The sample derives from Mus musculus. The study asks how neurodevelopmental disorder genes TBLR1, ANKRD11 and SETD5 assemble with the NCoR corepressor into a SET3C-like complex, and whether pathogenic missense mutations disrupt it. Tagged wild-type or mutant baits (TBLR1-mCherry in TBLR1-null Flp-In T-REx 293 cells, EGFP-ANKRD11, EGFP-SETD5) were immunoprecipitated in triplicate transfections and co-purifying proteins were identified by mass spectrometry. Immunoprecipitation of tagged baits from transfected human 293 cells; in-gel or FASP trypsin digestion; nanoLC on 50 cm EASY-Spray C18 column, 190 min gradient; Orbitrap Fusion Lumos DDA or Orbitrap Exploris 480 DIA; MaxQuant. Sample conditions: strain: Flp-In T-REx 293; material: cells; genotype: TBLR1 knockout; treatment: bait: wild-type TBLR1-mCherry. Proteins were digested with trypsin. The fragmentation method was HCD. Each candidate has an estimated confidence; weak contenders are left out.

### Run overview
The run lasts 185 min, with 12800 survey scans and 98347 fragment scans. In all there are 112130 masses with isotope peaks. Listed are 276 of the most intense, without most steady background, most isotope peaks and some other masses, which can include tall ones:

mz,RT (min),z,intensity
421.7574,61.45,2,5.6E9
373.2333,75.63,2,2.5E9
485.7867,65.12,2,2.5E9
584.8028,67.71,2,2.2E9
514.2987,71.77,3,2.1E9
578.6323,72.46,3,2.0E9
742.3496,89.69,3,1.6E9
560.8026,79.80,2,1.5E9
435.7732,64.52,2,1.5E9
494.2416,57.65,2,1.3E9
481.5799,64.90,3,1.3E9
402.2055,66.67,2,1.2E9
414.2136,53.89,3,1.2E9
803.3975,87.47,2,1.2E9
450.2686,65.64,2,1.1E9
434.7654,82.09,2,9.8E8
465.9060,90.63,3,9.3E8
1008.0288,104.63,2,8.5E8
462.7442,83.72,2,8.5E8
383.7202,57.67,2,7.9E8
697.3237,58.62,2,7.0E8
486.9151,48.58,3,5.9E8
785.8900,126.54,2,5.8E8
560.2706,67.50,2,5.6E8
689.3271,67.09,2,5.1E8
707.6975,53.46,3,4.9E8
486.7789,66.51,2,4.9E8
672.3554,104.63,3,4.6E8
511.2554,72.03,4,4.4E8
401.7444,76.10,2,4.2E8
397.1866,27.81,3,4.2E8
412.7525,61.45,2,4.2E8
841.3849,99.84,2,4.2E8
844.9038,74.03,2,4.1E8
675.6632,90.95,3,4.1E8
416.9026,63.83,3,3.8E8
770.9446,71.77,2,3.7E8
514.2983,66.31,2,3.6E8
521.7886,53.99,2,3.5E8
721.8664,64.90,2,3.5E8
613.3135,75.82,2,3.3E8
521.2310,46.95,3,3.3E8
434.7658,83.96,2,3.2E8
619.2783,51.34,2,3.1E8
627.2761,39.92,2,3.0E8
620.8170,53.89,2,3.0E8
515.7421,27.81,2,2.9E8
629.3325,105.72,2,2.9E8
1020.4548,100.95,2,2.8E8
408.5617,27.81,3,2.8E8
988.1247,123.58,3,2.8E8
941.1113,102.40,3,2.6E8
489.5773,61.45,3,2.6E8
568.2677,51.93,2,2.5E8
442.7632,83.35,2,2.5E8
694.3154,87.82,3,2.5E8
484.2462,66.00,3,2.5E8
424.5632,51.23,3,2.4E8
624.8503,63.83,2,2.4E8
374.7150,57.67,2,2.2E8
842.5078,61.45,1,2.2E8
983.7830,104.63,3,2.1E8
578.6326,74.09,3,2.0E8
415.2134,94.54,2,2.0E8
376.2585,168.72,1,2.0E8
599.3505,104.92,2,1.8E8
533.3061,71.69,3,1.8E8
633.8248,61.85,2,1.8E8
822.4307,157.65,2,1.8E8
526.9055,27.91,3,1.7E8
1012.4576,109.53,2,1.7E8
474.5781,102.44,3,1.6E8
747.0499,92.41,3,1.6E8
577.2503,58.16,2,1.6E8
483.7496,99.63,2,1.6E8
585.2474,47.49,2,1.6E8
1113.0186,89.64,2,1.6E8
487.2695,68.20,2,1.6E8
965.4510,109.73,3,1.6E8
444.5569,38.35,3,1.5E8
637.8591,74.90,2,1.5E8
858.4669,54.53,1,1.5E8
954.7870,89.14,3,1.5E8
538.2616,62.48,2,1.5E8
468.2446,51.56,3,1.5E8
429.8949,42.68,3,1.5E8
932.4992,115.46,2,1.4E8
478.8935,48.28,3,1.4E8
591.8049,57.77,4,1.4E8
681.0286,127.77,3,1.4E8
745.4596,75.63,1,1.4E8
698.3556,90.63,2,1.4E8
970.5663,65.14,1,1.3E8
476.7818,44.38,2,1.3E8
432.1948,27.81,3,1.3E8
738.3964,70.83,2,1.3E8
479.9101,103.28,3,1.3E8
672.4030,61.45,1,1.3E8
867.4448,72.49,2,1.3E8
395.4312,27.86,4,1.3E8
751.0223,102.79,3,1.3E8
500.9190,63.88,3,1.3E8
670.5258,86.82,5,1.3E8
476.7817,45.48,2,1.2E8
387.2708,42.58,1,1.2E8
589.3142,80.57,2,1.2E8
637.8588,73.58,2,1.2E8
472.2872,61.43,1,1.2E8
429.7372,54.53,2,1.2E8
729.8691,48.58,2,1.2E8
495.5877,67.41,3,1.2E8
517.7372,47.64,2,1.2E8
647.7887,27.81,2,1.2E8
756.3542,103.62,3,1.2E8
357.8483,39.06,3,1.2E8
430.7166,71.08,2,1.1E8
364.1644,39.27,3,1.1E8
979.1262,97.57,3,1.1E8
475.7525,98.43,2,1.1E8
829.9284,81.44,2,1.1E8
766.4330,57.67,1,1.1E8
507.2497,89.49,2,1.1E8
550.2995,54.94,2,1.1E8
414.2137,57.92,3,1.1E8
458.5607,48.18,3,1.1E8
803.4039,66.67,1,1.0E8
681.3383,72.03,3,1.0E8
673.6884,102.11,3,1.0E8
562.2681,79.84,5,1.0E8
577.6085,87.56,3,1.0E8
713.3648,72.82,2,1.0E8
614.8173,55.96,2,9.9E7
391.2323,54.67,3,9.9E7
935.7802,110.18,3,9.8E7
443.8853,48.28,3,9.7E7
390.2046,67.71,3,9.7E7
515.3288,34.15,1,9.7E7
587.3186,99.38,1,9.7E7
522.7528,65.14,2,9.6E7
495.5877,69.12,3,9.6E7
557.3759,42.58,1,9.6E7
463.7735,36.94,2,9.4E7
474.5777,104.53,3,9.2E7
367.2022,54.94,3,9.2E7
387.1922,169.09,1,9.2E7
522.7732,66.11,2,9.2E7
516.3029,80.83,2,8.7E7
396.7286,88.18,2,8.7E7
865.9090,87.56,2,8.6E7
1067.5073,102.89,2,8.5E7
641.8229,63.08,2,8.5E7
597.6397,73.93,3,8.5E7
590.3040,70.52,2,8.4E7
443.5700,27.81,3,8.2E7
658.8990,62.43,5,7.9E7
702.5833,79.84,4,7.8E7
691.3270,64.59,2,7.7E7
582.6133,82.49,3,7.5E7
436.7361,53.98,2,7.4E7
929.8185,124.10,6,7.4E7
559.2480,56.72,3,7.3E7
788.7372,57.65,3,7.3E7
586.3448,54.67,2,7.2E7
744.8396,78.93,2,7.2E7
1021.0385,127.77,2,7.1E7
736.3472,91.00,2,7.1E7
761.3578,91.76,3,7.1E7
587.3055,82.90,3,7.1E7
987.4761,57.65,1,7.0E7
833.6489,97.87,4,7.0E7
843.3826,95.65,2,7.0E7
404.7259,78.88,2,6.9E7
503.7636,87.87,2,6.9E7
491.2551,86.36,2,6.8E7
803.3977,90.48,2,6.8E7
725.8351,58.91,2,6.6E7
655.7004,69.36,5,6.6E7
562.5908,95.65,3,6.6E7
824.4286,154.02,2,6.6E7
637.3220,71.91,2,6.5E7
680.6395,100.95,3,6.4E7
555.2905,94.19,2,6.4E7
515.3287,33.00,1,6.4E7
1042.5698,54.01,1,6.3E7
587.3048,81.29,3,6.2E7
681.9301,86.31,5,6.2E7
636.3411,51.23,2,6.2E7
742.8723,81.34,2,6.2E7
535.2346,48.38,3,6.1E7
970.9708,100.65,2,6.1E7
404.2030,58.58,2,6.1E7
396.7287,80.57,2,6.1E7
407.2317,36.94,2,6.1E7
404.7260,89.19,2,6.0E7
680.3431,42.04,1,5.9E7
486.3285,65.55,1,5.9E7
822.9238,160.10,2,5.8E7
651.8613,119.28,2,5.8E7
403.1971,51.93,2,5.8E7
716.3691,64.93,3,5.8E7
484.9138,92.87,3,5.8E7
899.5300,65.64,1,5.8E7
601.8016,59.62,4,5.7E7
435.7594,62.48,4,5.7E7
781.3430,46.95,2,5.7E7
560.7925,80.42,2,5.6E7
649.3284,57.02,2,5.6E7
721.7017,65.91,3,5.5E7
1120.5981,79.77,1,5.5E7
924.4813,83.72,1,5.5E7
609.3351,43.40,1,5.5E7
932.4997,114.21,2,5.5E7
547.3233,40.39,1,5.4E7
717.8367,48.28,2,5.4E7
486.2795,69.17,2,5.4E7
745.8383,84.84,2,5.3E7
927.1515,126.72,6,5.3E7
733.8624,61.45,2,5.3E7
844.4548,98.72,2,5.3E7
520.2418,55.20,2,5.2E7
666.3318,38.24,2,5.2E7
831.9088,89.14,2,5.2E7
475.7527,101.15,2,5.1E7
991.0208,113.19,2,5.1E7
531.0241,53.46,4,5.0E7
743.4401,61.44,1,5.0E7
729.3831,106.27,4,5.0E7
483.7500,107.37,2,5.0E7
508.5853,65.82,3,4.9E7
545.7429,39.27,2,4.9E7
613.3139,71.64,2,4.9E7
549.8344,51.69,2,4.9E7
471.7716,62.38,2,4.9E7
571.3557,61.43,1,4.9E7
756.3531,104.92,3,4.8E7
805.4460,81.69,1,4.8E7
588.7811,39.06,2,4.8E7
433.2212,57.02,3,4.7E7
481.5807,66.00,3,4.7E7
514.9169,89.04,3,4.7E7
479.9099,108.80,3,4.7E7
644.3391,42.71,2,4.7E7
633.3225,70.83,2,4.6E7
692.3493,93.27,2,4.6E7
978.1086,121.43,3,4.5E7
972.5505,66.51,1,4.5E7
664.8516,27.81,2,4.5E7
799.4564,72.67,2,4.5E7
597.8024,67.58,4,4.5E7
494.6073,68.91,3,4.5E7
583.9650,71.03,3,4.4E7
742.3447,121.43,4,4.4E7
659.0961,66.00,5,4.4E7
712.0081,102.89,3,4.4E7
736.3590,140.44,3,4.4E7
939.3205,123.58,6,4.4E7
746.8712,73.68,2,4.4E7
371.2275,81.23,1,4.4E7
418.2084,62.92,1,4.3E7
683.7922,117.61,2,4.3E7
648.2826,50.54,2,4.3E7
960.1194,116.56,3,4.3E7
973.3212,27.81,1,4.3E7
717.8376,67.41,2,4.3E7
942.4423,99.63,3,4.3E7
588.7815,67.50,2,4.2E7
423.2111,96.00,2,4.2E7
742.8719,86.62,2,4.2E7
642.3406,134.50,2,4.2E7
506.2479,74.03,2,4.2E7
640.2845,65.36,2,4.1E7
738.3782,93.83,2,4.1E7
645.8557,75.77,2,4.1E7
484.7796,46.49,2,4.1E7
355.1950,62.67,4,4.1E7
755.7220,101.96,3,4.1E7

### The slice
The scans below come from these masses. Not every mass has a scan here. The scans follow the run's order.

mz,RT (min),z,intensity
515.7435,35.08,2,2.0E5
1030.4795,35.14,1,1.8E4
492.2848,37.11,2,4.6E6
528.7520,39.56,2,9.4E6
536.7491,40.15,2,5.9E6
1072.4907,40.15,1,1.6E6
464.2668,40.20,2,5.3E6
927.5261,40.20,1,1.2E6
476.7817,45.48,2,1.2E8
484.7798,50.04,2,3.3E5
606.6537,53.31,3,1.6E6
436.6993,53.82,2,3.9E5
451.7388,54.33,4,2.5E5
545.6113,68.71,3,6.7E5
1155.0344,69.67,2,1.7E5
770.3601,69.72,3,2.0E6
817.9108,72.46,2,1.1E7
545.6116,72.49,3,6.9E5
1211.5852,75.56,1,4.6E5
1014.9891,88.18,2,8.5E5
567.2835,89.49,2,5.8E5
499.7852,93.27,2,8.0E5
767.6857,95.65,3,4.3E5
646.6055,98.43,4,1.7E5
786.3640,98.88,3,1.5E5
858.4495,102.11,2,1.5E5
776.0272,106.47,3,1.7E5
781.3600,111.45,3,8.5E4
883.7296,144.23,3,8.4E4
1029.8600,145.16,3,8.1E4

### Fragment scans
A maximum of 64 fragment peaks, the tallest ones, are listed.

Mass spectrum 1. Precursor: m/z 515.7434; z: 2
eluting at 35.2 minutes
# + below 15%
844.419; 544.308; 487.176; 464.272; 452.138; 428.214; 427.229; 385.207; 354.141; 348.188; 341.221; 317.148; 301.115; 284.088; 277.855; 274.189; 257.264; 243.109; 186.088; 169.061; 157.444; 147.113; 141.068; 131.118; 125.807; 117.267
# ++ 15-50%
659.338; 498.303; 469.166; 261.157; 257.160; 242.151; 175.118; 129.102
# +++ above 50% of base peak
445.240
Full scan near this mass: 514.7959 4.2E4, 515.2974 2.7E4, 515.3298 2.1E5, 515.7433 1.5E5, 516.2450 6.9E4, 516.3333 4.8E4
Matches: {"EGGQDVPSNK": "99%"}
Annotated peaks:
y1 +K: 147.113
y2 +N: 261.157
y3 +S: 348.188
y4 +P: 445.240
y5 +V: 544.308
y6 +D: 659.338
y8 +GQ: 844.419
b5: 487.176
y1-H2O: 129.102
y4-H2O: 427.229
y4-NH3: 428.214
b2-H2O: 169.061
b4-H2O: 354.141
b5-H2O: 469.166
int GQ: 186.088
int GGQ: 243.109
int GQD: 301.115

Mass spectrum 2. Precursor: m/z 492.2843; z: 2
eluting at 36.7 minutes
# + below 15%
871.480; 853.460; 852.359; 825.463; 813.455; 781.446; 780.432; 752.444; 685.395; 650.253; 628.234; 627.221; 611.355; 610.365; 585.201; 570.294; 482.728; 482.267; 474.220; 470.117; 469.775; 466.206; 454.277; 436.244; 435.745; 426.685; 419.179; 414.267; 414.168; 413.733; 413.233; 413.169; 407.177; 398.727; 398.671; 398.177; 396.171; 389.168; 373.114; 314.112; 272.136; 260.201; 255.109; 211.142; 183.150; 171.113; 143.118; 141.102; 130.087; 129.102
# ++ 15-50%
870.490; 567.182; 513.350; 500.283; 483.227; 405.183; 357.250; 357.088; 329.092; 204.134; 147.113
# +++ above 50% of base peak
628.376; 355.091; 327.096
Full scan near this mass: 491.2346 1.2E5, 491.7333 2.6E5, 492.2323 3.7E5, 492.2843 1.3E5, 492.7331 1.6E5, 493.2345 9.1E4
Matches: {"LGQD(cam)RPIK": "55%", "(cam)-LGQDRPIK": "5%"}
Localization is not certain.
Annotated peaks (best match):
y1 +K: 147.113
y2 +I: 260.201
y3 +P: 357.250
y4 +R: 513.350
y5 +D(cam): 685.395
y6 +Q: 813.455
y7 +G: 870.490
y7++: 435.745
b2 +LG: 171.113
y1-H2O: 129.102
y1-NH3: 130.087
y6-NH3++: 398.727
y7-NH3: 853.460
a2: 143.118
y7++ M+1: 436.244

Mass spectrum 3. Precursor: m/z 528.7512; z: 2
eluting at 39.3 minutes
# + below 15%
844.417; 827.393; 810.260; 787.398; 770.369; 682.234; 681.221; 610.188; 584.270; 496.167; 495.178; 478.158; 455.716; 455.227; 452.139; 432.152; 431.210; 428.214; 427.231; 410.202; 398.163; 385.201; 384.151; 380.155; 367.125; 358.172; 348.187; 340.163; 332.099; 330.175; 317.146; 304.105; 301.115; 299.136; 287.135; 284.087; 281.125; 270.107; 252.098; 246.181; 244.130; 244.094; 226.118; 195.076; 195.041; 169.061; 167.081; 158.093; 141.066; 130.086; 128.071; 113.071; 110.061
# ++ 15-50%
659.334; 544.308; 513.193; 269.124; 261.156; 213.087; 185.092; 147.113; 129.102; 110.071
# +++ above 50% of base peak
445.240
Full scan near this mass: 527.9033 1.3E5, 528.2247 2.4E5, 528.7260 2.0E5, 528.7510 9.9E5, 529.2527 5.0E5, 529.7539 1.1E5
Against scan 1, this peptide measures about 26.02 Da heavier. Recurring here: that scan's y1, y2, y3, y4, y5, y6 and y8. Shifted by that mass: that scan's b5 to 513.193.
Matches: {"(+26)-EGGQDVPSNK": "80%"}
Annotated peaks:
y1 +K: 147.113
y2 +N: 261.156
y3 +S: 348.187
y4 +P: 445.240
y5 +V: 544.308
y6 +D: 659.334
y6++: 330.175
y7 +Q: 787.398
y8 +G: 844.417
b2 +(+26)-EG: 213.087
b3 +G: 270.107
b4 +Q: 398.163
b5 +D: 513.193
y1-H2O: 129.102
y1-NH3: 130.086
y2-NH3: 244.130
y4-H2O: 427.231
y4-NH3: 428.214
y7-NH3: 770.369
y8-NH3: 827.393
b2-H2O: 195.076
b3-H2O: 252.098
b4-H2O: 380.155
b5-H2O: 495.178
b5-NH3: 496.167
a1: 128.071
a2: 185.092
int QD: 244.094
int PSN-H2O: 281.125
int PSN: 299.136
int GQD: 301.115

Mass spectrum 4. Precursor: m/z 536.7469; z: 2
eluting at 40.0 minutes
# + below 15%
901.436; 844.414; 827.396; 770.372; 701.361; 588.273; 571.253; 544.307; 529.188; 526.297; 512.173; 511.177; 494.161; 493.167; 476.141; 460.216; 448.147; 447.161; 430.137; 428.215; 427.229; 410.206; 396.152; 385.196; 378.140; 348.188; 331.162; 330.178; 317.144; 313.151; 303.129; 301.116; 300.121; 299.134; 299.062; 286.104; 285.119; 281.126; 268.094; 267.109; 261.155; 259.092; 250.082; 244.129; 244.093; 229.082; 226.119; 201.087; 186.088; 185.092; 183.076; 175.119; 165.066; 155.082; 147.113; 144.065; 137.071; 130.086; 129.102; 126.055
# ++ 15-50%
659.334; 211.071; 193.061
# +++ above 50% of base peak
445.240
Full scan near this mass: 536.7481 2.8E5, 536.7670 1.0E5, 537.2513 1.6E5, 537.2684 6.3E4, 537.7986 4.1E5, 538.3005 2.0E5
Against scan 1, this peptide measures about 42.01 Da heavier. Shared peaks include that scan's y1, y2, y3, y4, y5, y6 and y8. Moved by the same mass: that scan's b5 to 529.188.
Matches: {"(ac)-EGGQDVPSNK": "85%"}
Annotated peaks:
y1 +K: 147.113
y2 +N: 261.155
y3 +S: 348.188
y4 +P: 445.240
y5 +V: 544.307
y6 +D: 659.334
y8 +GQ: 844.414
y9 +G: 901.436
b2 +(ac)-EG: 229.082
b3 +G: 286.104
b5 +QD: 529.188
y1-H2O: 129.102
y1-NH3: 130.086
y2-NH3: 244.129
y3-H2O: 330.178
y3-NH3: 331.162
y4-H2O: 427.229
y4-NH3: 428.215
y5-H2O: 526.297
y7-NH3: 770.372
y7-H2O++: 385.196
y8-NH3: 827.396
b2-H2O: 211.071
b3-H2O: 268.094
b4-H2O: 396.152
b5-H2O: 511.177
a1: 144.065
a2: 201.087
int PS: 185.092
int GQ: 186.088
int QD: 244.093
int PSN-H2O: 281.126
int PSN: 299.134
int GQD: 301.116

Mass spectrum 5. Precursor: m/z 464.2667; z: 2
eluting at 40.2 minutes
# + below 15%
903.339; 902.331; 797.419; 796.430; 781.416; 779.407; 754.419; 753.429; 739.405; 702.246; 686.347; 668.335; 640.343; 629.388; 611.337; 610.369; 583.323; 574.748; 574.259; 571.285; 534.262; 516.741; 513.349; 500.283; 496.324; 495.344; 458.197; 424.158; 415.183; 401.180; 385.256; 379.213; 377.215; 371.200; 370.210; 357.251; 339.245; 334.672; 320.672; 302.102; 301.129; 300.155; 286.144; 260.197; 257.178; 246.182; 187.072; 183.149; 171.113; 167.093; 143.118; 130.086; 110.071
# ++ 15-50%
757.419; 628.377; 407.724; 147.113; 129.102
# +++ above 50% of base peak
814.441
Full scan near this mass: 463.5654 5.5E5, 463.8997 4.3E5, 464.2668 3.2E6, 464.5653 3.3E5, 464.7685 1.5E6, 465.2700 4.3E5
Matches: {"LGQ(deam)DRPIK": "99%"}
Annotated peaks:
y1 +K: 147.113
y2 +I: 260.197
y3 +P: 357.251
y4 +R: 513.349
y4++: 257.178
y5 +D: 628.377
y6 +Q(deam): 757.419
y6++: 379.213
y7 +G: 814.441
y7++: 407.724
b2 +LG: 171.113
b3 +Q(deam): 300.155
b4 +D: 415.183
b5 +R: 571.285
b5++: 286.144
b6 +P: 668.335
b6++: 334.672
b7 +I: 781.416
y1-H2O: 129.102
y1-NH3: 130.086
y4-NH3: 496.324
y5-H2O: 610.369
y6-H2O: 739.405
y6-H2O++: 370.210
y7-H2O: 796.430
y7-NH3: 797.419
a2: 143.118
a6: 640.343
a7: 753.429
int GQ(deam): 187.072
int Q(deam)DR: 401.180
int GQ(deam)DR: 458.197

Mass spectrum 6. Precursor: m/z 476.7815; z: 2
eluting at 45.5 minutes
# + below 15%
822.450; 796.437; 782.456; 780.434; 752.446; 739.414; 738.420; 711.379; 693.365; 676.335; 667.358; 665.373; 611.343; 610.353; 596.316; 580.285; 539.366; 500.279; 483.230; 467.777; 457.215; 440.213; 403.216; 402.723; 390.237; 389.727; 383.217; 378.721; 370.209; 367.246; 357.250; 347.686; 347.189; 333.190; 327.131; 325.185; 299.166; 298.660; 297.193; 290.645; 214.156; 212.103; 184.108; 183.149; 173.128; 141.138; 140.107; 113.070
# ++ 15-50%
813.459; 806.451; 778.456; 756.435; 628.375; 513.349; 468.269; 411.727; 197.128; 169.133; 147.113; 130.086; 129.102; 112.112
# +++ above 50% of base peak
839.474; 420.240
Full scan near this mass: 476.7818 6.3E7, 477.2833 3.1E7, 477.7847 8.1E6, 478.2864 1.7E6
Matches: no confident match

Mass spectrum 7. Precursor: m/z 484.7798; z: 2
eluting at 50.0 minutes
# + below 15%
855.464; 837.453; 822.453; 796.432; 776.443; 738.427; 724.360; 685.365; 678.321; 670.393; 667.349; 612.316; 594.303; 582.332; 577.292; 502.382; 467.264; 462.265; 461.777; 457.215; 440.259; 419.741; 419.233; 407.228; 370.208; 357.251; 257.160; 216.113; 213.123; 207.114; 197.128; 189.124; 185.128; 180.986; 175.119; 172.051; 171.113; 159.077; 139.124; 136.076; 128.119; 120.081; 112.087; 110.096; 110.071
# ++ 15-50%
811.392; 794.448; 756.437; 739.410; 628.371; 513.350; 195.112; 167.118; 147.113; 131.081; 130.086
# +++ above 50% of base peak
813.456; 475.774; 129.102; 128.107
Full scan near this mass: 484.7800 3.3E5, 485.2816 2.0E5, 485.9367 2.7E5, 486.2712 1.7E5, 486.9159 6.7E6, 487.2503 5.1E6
Relative to scan 5, the neutral mass is about 41.03 Da heavier. Recurring here: scan 5's y1, y3, y4 and y5. Shifted by that mass: scan 5's b5 to 612.316, b7 to 822.453.
Matches: {"(ac)-LGQDRPIK": "85%"}
Annotated peaks:
y1 +K: 147.113
y3 +PI: 357.251
y4 +R: 513.350
y5 +D: 628.371
y6 +Q: 756.437
y7 +G: 813.456
y7++: 407.228
b2 +(ac)-LG: 213.123
b5 +QDR: 612.316
b7 +PI: 822.453
y1-H2O: 129.102
y1-NH3: 130.086
y6-H2O: 738.427
y6-NH3: 739.410
y6-NH3++: 370.208
y7-NH3: 796.432
b2-H2O: 195.112
b5-H2O: 594.303
a1: 128.107
a2: 185.128
a7: 794.448
precursor-H2O++: 475.774
int GQDR: 457.215
immonium R-NH3: 112.087

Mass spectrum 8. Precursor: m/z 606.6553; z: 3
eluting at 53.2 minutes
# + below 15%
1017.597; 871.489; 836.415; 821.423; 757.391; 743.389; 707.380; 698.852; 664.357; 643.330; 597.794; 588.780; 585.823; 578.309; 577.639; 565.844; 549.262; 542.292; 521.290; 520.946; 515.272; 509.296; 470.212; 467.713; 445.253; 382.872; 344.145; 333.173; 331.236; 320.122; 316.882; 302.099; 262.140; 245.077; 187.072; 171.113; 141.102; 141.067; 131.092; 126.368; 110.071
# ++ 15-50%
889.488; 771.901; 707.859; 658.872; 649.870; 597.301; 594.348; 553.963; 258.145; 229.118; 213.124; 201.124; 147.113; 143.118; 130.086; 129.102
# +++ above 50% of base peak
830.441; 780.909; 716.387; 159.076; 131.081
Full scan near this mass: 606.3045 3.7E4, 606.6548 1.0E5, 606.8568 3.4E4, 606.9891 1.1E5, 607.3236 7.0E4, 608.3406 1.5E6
Matches: {"SAVEDEGLKGK(me3)LSEADK": "45%", "SAVEDEGLKGK(me3)ISEADK": "45%"}
These differ only by I and L, which have the same mass.
Annotated peaks (best match):
y1 +K: 147.113
y2 +D: 262.140
y3 +A: 333.173
y5 +SE: 549.262
y8 +GK(me3)L: 889.488
y8++: 445.253
y9 +K: 1017.597
y9++: 509.296
y10++ +L: 565.844
y11++ +G: 594.348
y12++ +E: 658.872
y13++ +D: 716.387
y14++ +E: 780.909
y15++ +V: 830.441
y15+++: 553.963
y16+++ +A: 577.639
b2 +SA: 159.076
b3 +V: 258.145
b14++: 743.389
b16++ +AD: 836.415
y1-H2O: 129.102
y1-NH3: 130.086
y8-H2O: 871.489
y12-H2O++: 649.870
y13-H2O++: 707.380
y14-H2O++: 771.901
y15-H2O++: 821.423
b2-H2O: 141.067
a2: 131.081
int AV-CO: 143.118
int AV: 171.113
int EG: 187.072
int LS: 201.124
int VE: 229.118
int ED: 245.077
int DEG: 302.099
int VED: 344.145

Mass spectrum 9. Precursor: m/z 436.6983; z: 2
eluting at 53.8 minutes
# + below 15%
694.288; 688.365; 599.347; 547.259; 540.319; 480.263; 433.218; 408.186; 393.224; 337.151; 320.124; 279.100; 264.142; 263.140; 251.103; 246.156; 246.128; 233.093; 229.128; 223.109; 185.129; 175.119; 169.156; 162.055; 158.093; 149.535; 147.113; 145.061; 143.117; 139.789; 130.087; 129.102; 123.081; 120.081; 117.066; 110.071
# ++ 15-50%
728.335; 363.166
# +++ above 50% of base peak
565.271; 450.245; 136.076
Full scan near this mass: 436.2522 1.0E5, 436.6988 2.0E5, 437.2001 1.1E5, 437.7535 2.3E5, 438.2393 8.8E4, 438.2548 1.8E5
Matches: {"GSYDGFAR": "99%"}
Annotated peaks:
y1 +R: 175.119
y2 +A: 246.156
y3 +F: 393.224
y4 +G: 450.245
y5 +D: 565.271
y6 +Y: 728.335
y7++ +S: 408.186
b2 +GS: 145.061
y1-NH3: 158.093
y2-NH3: 229.128
y4-NH3: 433.218
y5-H2O: 547.259
a2: 117.066
int SY-CO: 223.109
int SY-H2O: 233.093
int SY: 251.103
int YD: 279.100
int DGF: 320.124
immonium F: 120.081
immonium Y: 136.076

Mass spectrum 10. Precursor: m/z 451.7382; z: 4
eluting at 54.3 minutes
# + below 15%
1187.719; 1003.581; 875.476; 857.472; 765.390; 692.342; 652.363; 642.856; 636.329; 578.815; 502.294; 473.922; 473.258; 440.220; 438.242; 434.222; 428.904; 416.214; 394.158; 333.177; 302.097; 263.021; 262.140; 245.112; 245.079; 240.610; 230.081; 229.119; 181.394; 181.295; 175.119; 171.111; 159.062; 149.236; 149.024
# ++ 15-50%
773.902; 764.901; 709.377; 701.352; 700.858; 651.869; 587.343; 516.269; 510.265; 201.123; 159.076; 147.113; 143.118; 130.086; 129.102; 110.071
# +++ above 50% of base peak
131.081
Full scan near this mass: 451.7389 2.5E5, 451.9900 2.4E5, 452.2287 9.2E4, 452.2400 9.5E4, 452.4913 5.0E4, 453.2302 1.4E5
Matches: {"SAVEDEGLKGK(me2)LSEADK": "45%", "SAVEDEGLKGK(me2)ISEADK": "45%"}
These differ only by I and L, which have the same mass.
Annotated peaks (best match):
y1 +K: 147.113
y2 +D: 262.140
y3 +A: 333.177
y8: 875.476
y8++: 438.242
y9 +K: 1003.581
y9++: 502.294
y11++ +GL: 587.343
y12++ +E: 651.869
y13++ +D: 709.377
y13+++: 473.258
y14++ +E: 773.902
y14+++: 516.269
b2 +SA: 159.076
y1-H2O: 129.102
y1-NH3: 130.086
y2-NH3: 245.112
y8-H2O: 857.472
y12-H2O++: 642.856
y13-NH3++: 700.858
y14-H2O++: 764.901
y14-NH3++: 765.390
a2: 131.081
int AV-CO: 143.118
int AV: 171.111
int LS: 201.123
int VE: 229.119
int ED: 245.079
int DEG: 302.097

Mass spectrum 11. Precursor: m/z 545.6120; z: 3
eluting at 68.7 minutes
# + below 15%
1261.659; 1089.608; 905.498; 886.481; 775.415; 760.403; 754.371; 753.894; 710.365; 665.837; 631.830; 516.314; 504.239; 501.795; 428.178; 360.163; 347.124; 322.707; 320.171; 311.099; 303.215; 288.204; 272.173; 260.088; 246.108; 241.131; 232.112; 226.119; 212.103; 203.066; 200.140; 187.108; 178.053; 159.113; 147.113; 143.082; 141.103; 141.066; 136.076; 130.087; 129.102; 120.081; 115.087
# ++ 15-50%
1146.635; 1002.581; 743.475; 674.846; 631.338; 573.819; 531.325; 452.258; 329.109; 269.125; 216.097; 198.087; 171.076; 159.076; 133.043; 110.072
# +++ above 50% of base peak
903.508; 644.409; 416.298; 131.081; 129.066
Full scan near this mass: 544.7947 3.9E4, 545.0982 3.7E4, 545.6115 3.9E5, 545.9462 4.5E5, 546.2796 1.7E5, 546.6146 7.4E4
Matches: {"GASASDGSVC(cam)VLDLRK": "99%"}
Annotated peaks:
y1 +K: 147.113
y2 +R: 303.215
y3 +L: 416.298
y4 +D: 531.325
y5 +L: 644.409
y5++: 322.707
y6 +V: 743.475
y7 +C(cam): 903.508
y7++: 452.258
y8 +V: 1002.581
y8++: 501.795
y9 +S: 1089.608
y10 +G: 1146.635
y10++: 573.819
y11 +D: 1261.659
y11++: 631.338
y12++ +S: 674.846
y13++ +A: 710.365
y14++ +S: 753.894
b2 +GA: 129.066
b3 +S: 216.097
y1-H2O: 129.102
y1-NH3: 130.087
y3-NH3++: 200.140
y7-NH3: 886.481
y12-H2O++: 665.837
b3-H2O: 198.087
b4-H2O: 269.125
int AS-CO: 131.081
int AS-H2O: 141.066
int AS: 159.076
int SV-CO: 159.113
int SV: 187.108
int SD: 203.066
int SAS: 246.108
int SDG: 260.088
immonium C(cam): 133.043

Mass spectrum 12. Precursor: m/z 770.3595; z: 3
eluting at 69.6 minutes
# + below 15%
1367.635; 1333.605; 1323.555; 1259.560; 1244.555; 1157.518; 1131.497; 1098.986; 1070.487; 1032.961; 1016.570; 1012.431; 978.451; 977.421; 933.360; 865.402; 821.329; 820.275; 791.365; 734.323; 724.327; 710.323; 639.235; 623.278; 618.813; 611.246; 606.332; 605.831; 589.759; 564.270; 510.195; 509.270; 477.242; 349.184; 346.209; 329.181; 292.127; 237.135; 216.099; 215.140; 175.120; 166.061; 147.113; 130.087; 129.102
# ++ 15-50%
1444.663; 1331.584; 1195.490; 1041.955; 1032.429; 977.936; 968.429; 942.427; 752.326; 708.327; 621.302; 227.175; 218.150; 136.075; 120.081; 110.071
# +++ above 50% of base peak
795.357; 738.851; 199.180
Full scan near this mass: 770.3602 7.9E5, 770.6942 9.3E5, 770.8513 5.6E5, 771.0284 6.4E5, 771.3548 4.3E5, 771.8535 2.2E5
Matches: {"LLEGEDAHLSSSQFSSGSQSSR": "99%"}
Annotated peaks:
y1 +R: 175.120
y3 +SS: 349.184
y4 +Q: 477.242
y5 +S: 564.270
y6 +G: 621.302
y7 +S: 708.327
y8 +S: 795.357
y9 +F: 942.427
y10 +Q: 1070.487
y11 +S: 1157.518
y12 +S: 1244.555
y13 +S: 1331.584
y14 +L: 1444.663
y15++ +H: 791.365
y19++: 977.421
y20++ +E: 1041.955
b2 +LL: 227.175
b8: 865.402
b13: 1367.635
y19-H2O++: 968.429
y20-H2O++: 1032.961
a2: 199.180
int SQ: 216.099
immonium H: 110.071
immonium F: 120.081

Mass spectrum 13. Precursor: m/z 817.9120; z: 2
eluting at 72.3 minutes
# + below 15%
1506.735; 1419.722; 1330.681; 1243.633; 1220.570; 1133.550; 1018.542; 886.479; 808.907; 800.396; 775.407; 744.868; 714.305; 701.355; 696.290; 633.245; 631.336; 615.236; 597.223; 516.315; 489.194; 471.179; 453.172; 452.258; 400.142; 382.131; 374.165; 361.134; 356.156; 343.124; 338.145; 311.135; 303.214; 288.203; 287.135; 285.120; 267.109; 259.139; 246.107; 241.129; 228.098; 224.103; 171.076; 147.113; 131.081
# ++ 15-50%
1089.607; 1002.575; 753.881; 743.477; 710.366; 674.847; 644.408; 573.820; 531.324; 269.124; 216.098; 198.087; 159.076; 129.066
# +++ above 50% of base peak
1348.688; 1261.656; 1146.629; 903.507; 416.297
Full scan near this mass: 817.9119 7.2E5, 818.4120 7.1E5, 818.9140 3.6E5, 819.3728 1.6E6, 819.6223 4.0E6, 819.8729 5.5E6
The same neutral mass as scan 11, in a different charge state, but 4 min later. Shared peaks include that scan's y9, y10, y10++, y11, y11++, y12++, y13++ and y14++.
Matches: {"GASASDGSVC(cam)VLDLRK": "99%"}
Annotated peaks:
y1 +K: 147.113
y2 +R: 303.214
y3 +L: 416.297
y4 +D: 531.324
y5 +L: 644.408
y6 +V: 743.477
y7 +C(cam): 903.507
y8 +V: 1002.575
y9 +S: 1089.607
y10 +G: 1146.629
y10++: 573.820
y11 +D: 1261.656
y11++: 631.336
y12 +S: 1348.688
y12++: 674.847
y13 +A: 1419.722
y13++: 710.366
y14++ +S: 753.881
b2 +GA: 129.066
b3 +S: 216.098
b4 +A: 287.135
b5 +S: 374.165
b6 +D: 489.194
b8 +GS: 633.245
y7-NH3: 886.479
y12-H2O: 1330.681
y13-H2O++: 701.355
b3-H2O: 198.087
b4-H2O: 269.124
b5-H2O: 356.156
b6-H2O: 471.179
b8-H2O: 615.236
b9-H2O: 714.305
a4: 259.139
precursor-H2O++: 808.907
int AS-CO: 131.081
int AS: 159.076
int SAS-H2O: 228.098
int SAS: 246.107
int SASD: 361.134

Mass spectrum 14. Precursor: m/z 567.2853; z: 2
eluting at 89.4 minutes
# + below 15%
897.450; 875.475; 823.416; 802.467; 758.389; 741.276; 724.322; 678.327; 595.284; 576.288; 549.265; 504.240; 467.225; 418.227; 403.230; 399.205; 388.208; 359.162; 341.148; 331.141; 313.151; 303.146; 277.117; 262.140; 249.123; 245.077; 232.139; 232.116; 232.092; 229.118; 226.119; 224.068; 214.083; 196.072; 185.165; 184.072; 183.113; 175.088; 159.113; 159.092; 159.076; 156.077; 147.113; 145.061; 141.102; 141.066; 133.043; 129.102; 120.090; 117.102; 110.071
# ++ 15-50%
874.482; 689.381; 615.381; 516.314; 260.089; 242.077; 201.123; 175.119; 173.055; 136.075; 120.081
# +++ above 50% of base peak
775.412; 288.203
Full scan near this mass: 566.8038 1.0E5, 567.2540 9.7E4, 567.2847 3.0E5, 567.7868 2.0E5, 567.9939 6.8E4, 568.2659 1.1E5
Matches: {"DGSVC(cam)VLDLR": "99%"}
Annotated peaks:
y1 +R: 175.119
y2 +L: 288.203
y3 +D: 403.230
y4 +L: 516.314
y5 +V: 615.381
y6 +C(cam): 775.412
y6++: 388.208
y7 +V: 874.482
b2 +DG: 173.055
b3 +S: 260.089
y6-NH3: 758.389
b3-H2O: 242.077
b4-H2O: 341.148
a2: 145.061
a3: 232.092
int LD-CO: 201.123
int LD: 229.118
immonium C(cam): 133.043

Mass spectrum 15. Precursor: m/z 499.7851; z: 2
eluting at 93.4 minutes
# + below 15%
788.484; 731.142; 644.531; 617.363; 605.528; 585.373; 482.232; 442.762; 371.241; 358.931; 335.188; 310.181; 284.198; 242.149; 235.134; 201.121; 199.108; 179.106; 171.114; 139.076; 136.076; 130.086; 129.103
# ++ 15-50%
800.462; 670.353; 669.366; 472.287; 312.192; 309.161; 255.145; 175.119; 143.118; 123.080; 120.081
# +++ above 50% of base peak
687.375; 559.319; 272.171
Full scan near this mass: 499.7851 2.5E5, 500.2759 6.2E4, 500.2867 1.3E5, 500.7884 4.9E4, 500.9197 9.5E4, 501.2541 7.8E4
Matches: {"TPLQTSVPR": "70%", "PTLSNTIPR": "10%"}
Annotated peaks (best match):
y1 +R: 175.119
y2 +P: 272.171
y3 +V: 371.241
y5 +TS: 559.319
y6 +Q: 687.375
y7 +L: 800.462
b2 +TP: 199.108
b3 +L: 312.192
y2-NH3: 255.145
y6-H2O: 669.366
y6-NH3: 670.353
y6-H2O++: 335.188
a2: 171.114
a3: 284.198
int LQ: 242.149

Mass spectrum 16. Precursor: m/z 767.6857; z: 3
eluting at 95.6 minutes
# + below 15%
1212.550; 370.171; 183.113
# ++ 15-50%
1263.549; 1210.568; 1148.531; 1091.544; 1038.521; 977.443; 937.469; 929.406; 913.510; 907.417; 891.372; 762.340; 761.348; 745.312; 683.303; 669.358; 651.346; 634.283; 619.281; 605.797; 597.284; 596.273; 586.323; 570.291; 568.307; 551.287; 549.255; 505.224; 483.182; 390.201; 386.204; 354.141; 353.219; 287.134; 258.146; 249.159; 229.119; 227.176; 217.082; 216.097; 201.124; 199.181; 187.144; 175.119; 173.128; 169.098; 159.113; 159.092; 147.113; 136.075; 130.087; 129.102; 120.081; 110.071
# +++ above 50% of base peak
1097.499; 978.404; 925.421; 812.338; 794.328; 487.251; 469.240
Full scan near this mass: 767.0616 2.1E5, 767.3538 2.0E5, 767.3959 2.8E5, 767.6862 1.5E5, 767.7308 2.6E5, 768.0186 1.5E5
Matches: {"SEHEISEIIDGLSEQEN(deam)NEK": "95%", "SEHEISEIIDGLSEQENN(deam)EK": "5%"}
Localization is not certain.
Annotated peaks (best match):
y1 +K: 147.113
y3 +NE: 390.201
y4 +N(deam): 505.224
y6 +QE: 762.340
y7 +E: 891.372
y8 +S: 978.404
y11 +DGL: 1263.549
b2 +SE: 217.082
b3 +H: 354.141
b4 +E: 483.182
b5 +I: 596.273
b6 +S: 683.303
b7 +E: 812.338
b8 +I: 925.421
b9 +I: 1038.521
b11 +DG: 1210.568
y1-H2O: 129.102
y1-NH3: 130.087
y2-H2O: 258.146
y6-NH3: 745.312
b7-H2O: 794.328
b8-H2O: 907.417
b14-H2O++: 761.348
int IS-CO: 173.128
int IS-H2O: 183.113
int II-CO: 199.181
int IS: 201.124
int II: 227.176
int ID: 229.119
immonium H: 110.071

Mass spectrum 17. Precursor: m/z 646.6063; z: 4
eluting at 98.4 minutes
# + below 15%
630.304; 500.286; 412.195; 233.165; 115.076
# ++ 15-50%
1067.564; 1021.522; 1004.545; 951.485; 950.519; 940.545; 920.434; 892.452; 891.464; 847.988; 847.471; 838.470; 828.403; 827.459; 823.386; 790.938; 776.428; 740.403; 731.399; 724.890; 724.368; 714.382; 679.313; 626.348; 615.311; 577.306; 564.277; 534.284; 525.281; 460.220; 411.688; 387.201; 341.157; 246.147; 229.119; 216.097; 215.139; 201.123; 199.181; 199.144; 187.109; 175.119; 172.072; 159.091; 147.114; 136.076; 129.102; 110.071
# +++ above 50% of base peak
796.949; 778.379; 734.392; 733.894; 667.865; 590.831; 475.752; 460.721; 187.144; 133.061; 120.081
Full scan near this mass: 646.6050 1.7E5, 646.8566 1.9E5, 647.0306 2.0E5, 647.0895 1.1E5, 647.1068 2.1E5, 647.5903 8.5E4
Matches: {"KQLLHSC(cam)TVIATNILLVDEIM(ox)R": "99%"}
Annotated peaks:
y1 +R: 175.119
y4 +EIM(ox): 564.277
y5 +D: 679.313
y6 +V: 778.379
y7 +L: 891.464
y8 +L: 1004.545
y20+++: 776.428
b9: 1067.564
b9++: 534.284
b10++ +I: 590.831
b11++ +A: 626.348
b13++ +TN: 733.894
y4-CH4SO: 500.286
y5-CH4SO: 615.311
y6-CH4SO: 714.382
y7-CH4SO: 827.459
y8-CH4SO: 940.545
b2-H2O++: 120.081
b4-H2O++: 233.165
b8-NH3: 951.485
b8-H2O++: 475.752
b9-H2O++: 525.281
b12-H2O++: 667.865
b13-H2O++: 724.890
b15-NH3++: 838.470
immonium H: 110.071
b13++ M+1: 734.392

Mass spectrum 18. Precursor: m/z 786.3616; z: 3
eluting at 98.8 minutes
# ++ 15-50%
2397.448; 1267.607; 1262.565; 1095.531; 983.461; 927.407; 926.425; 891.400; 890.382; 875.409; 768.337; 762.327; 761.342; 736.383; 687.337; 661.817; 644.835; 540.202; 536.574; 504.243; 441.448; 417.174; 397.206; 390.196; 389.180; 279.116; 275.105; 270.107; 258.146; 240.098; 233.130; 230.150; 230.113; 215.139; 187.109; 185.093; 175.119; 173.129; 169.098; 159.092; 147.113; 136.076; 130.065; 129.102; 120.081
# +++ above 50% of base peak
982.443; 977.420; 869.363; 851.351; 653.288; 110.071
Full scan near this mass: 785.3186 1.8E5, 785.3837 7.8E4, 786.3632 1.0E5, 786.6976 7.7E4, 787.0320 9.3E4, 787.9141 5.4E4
Matches: {"(cam)-SEHEISEIIDGLSEQENNEK": "45%", "SEH(cam)EISEIIDGLSEQENNEK": "15%", "SE(cam)HEISEIIDGLSEQENNEK": "5%"}
Localization is not certain.
Annotated peaks (best match):
y1 +K: 147.113
y3 +NE: 390.196
y4 +N: 504.243
y6 +QE: 761.342
y7 +E: 890.382
y8 +S: 977.420
y11 +DGL: 1262.565
b4: 540.202
b5 +I: 653.288
b7 +SE: 869.363
b8 +I: 982.443
b9 +I: 1095.531
b16++: 927.407
y1-H2O: 129.102
y2-H2O: 258.146
b7-H2O: 851.351
immonium H: 110.071

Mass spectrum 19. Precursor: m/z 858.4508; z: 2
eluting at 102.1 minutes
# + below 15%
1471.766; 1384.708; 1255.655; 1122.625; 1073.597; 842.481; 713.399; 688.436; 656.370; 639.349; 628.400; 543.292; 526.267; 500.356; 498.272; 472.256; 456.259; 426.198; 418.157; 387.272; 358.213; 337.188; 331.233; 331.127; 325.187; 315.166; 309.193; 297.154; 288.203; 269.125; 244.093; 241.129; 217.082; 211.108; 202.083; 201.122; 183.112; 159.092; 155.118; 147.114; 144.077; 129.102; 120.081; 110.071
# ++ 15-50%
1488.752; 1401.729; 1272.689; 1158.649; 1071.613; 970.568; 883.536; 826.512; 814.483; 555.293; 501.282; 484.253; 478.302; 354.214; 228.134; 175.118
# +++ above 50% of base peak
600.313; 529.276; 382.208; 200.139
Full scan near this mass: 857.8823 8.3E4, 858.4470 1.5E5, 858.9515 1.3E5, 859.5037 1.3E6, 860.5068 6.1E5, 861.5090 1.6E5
Matches: {"NLSENSTSGPTQLVLR": "99%"}
Annotated peaks:
y1 +R: 175.118
y2 +L: 288.203
y3 +V: 387.272
y4 +L: 500.356
y7 +PTQ: 826.512
y8 +G: 883.536
y9 +S: 970.568
y10 +T: 1071.613
y11 +S: 1158.649
y12 +N: 1272.689
y13 +E: 1401.729
y14 +S: 1488.752
b2 +NL: 228.134
b3 +S: 315.166
y12-NH3: 1255.655
y13-NH3: 1384.708
b2-NH3: 211.108
b3-H2O: 297.154
b4-H2O: 426.198
a2: 200.139
int LS-H2O: 183.112
int LS: 201.122
int NS: 202.083
int SE: 217.082
int EN: 244.093
int SEN: 331.127
int SENS: 418.157

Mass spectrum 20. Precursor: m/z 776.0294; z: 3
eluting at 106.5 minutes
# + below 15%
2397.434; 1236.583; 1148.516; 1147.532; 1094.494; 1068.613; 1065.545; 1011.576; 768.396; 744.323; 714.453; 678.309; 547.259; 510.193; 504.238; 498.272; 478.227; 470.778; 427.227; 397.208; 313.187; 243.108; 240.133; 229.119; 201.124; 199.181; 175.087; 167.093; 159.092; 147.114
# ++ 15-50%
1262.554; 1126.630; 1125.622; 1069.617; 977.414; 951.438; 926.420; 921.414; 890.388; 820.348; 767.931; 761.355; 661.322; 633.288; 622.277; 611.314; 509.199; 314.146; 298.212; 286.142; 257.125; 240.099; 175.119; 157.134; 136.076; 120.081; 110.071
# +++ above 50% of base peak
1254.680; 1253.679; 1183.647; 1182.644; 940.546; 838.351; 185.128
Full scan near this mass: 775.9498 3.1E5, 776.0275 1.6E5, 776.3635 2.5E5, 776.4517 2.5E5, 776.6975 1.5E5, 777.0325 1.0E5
Matches: {"(+26)-SEHEISEIIDGLSEQENNEK": "55%"}
Annotated peaks:
y1 +K: 147.114
y4 +NNE: 504.238
y5 +E: 633.288
y6 +Q: 761.355
y7 +E: 890.388
y8 +S: 977.414
y10 +GL: 1147.532
y11 +D: 1262.554
b4: 509.199
b5 +I: 622.277
b7 +SE: 838.351
b8 +I: 951.438
b11 +IDG: 1236.583
y6-NH3: 744.323
b7-H2O: 820.348
int IDG: 286.142
immonium H: 110.071

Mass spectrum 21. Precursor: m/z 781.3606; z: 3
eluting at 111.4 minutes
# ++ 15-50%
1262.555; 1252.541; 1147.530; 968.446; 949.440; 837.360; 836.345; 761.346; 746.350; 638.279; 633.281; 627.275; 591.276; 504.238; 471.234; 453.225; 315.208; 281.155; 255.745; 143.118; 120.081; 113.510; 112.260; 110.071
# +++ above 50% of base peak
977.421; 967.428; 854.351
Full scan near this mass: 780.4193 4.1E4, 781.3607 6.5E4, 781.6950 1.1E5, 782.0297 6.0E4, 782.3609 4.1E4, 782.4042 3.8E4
Matches: {"(ac)-SEHEISEIIDGLSEQENNEK": "25%"}
Annotated peaks:
y4: 504.238
y5 +E: 633.281
y6 +Q: 761.346
y8 +SE: 977.421
y10 +GL: 1147.530
y11 +D: 1262.555
b5: 638.279
b7 +SE: 854.351
b8 +I: 967.428
b7-H2O: 836.345
b8-H2O: 949.440
b17-NH3++: 968.446
immonium H: 110.071

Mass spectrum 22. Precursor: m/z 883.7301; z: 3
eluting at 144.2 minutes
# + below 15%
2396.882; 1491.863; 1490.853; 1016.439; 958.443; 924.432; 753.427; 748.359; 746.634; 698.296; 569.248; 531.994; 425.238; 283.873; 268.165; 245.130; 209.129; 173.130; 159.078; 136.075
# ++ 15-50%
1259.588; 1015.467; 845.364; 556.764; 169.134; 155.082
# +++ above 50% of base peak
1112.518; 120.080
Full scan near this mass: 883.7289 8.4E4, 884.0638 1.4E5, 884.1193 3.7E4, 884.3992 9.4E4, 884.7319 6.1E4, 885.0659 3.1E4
Matches: {"SLDAFNVGDDC(cam)PVFPGLFEFC(cam)SR": "90%"}
Annotated peaks:
y4: 569.248
y5 +E: 698.296
y6 +F: 845.364
y7 +L: 958.443
y8 +G: 1015.467
y9 +P: 1112.518
y9++: 556.764
y10 +F: 1259.588
b10-H2O: 1016.439
a2: 173.130
int PG: 155.082
int FP: 245.130
int PGL: 268.165
immonium F: 120.080

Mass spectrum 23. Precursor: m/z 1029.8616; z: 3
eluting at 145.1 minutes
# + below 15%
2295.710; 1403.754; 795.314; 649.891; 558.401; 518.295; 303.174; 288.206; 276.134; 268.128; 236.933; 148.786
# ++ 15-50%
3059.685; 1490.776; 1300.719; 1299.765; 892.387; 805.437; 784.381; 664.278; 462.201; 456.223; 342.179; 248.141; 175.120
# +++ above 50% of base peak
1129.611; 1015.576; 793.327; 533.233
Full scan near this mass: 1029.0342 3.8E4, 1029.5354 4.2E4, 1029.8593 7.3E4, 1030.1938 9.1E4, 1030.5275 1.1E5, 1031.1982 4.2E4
Matches: {"(cam)-AFADAMEVIPSTLAENAGLNPISTVTELR": "40%"}
Annotated peaks:
y1 +R: 175.120
y2 +L: 288.206
y4 +TE: 518.295
y7 +STV: 805.437
y9 +PI: 1015.576
y10 +N: 1129.611
b2 +(cam)-AF: 276.134
b4 +AD: 462.201
b5 +A: 533.233
b6 +M: 664.278
b7 +E: 793.327
b8 +V: 892.387
a2: 248.141

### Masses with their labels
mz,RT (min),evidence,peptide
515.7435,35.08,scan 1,EGGQDVPSNK
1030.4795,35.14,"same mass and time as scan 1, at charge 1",EGGQDVPSNK
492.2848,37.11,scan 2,LGQD(cam)RPIK (uncertain)
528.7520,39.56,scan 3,(+26)-EGGQDVPSNK (uncertain)
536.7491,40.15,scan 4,(ac)-EGGQDVPSNK
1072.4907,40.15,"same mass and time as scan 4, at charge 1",(ac)-EGGQDVPSNK
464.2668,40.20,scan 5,LGQ(deam)DRPIK
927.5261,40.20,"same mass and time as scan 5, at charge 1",LGQ(deam)DRPIK
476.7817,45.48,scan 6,unlabelled
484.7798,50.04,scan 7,(ac)-LGQDRPIK
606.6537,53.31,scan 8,SAVEDEGLKGK(me3)LSEADK (I or L uncertain)
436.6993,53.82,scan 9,GSYDGFAR
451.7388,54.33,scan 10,SAVEDEGLKGK(me2)LSEADK (I or L uncertain)
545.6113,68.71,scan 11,GASASDGSVC(cam)VLDLRK
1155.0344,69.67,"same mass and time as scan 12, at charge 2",LLEGEDAHLSSSQFSSGSQSSR
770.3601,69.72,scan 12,LLEGEDAHLSSSQFSSGSQSSR
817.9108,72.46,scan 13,GASASDGSVC(cam)VLDLRK
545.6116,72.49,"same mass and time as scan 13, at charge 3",GASASDGSVC(cam)VLDLRK
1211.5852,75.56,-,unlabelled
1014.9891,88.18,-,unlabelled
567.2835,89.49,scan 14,DGSVC(cam)VLDLR
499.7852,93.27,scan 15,TPLQTSVPR (uncertain)
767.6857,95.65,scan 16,SEHEISEIIDGLSEQEN(deam)NEK (site uncertain)
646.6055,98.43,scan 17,KQLLHSC(cam)TVIATNILLVDEIM(ox)R
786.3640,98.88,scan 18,(cam)-SEHEISEIIDGLSEQENNEK (only a guess)
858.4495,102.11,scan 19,NLSENSTSGPTQLVLR
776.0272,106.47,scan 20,(+26)-SEHEISEIIDGLSEQENNEK (uncertain)
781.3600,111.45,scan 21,(ac)-SEHEISEIIDGLSEQENNEK (only a guess)
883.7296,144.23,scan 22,SLDAFNVGDDC(cam)PVFPGLFEFC(cam)SR
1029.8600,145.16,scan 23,(cam)-AFADAMEVIPSTLAENAGLNPISTVTELR (only a guess)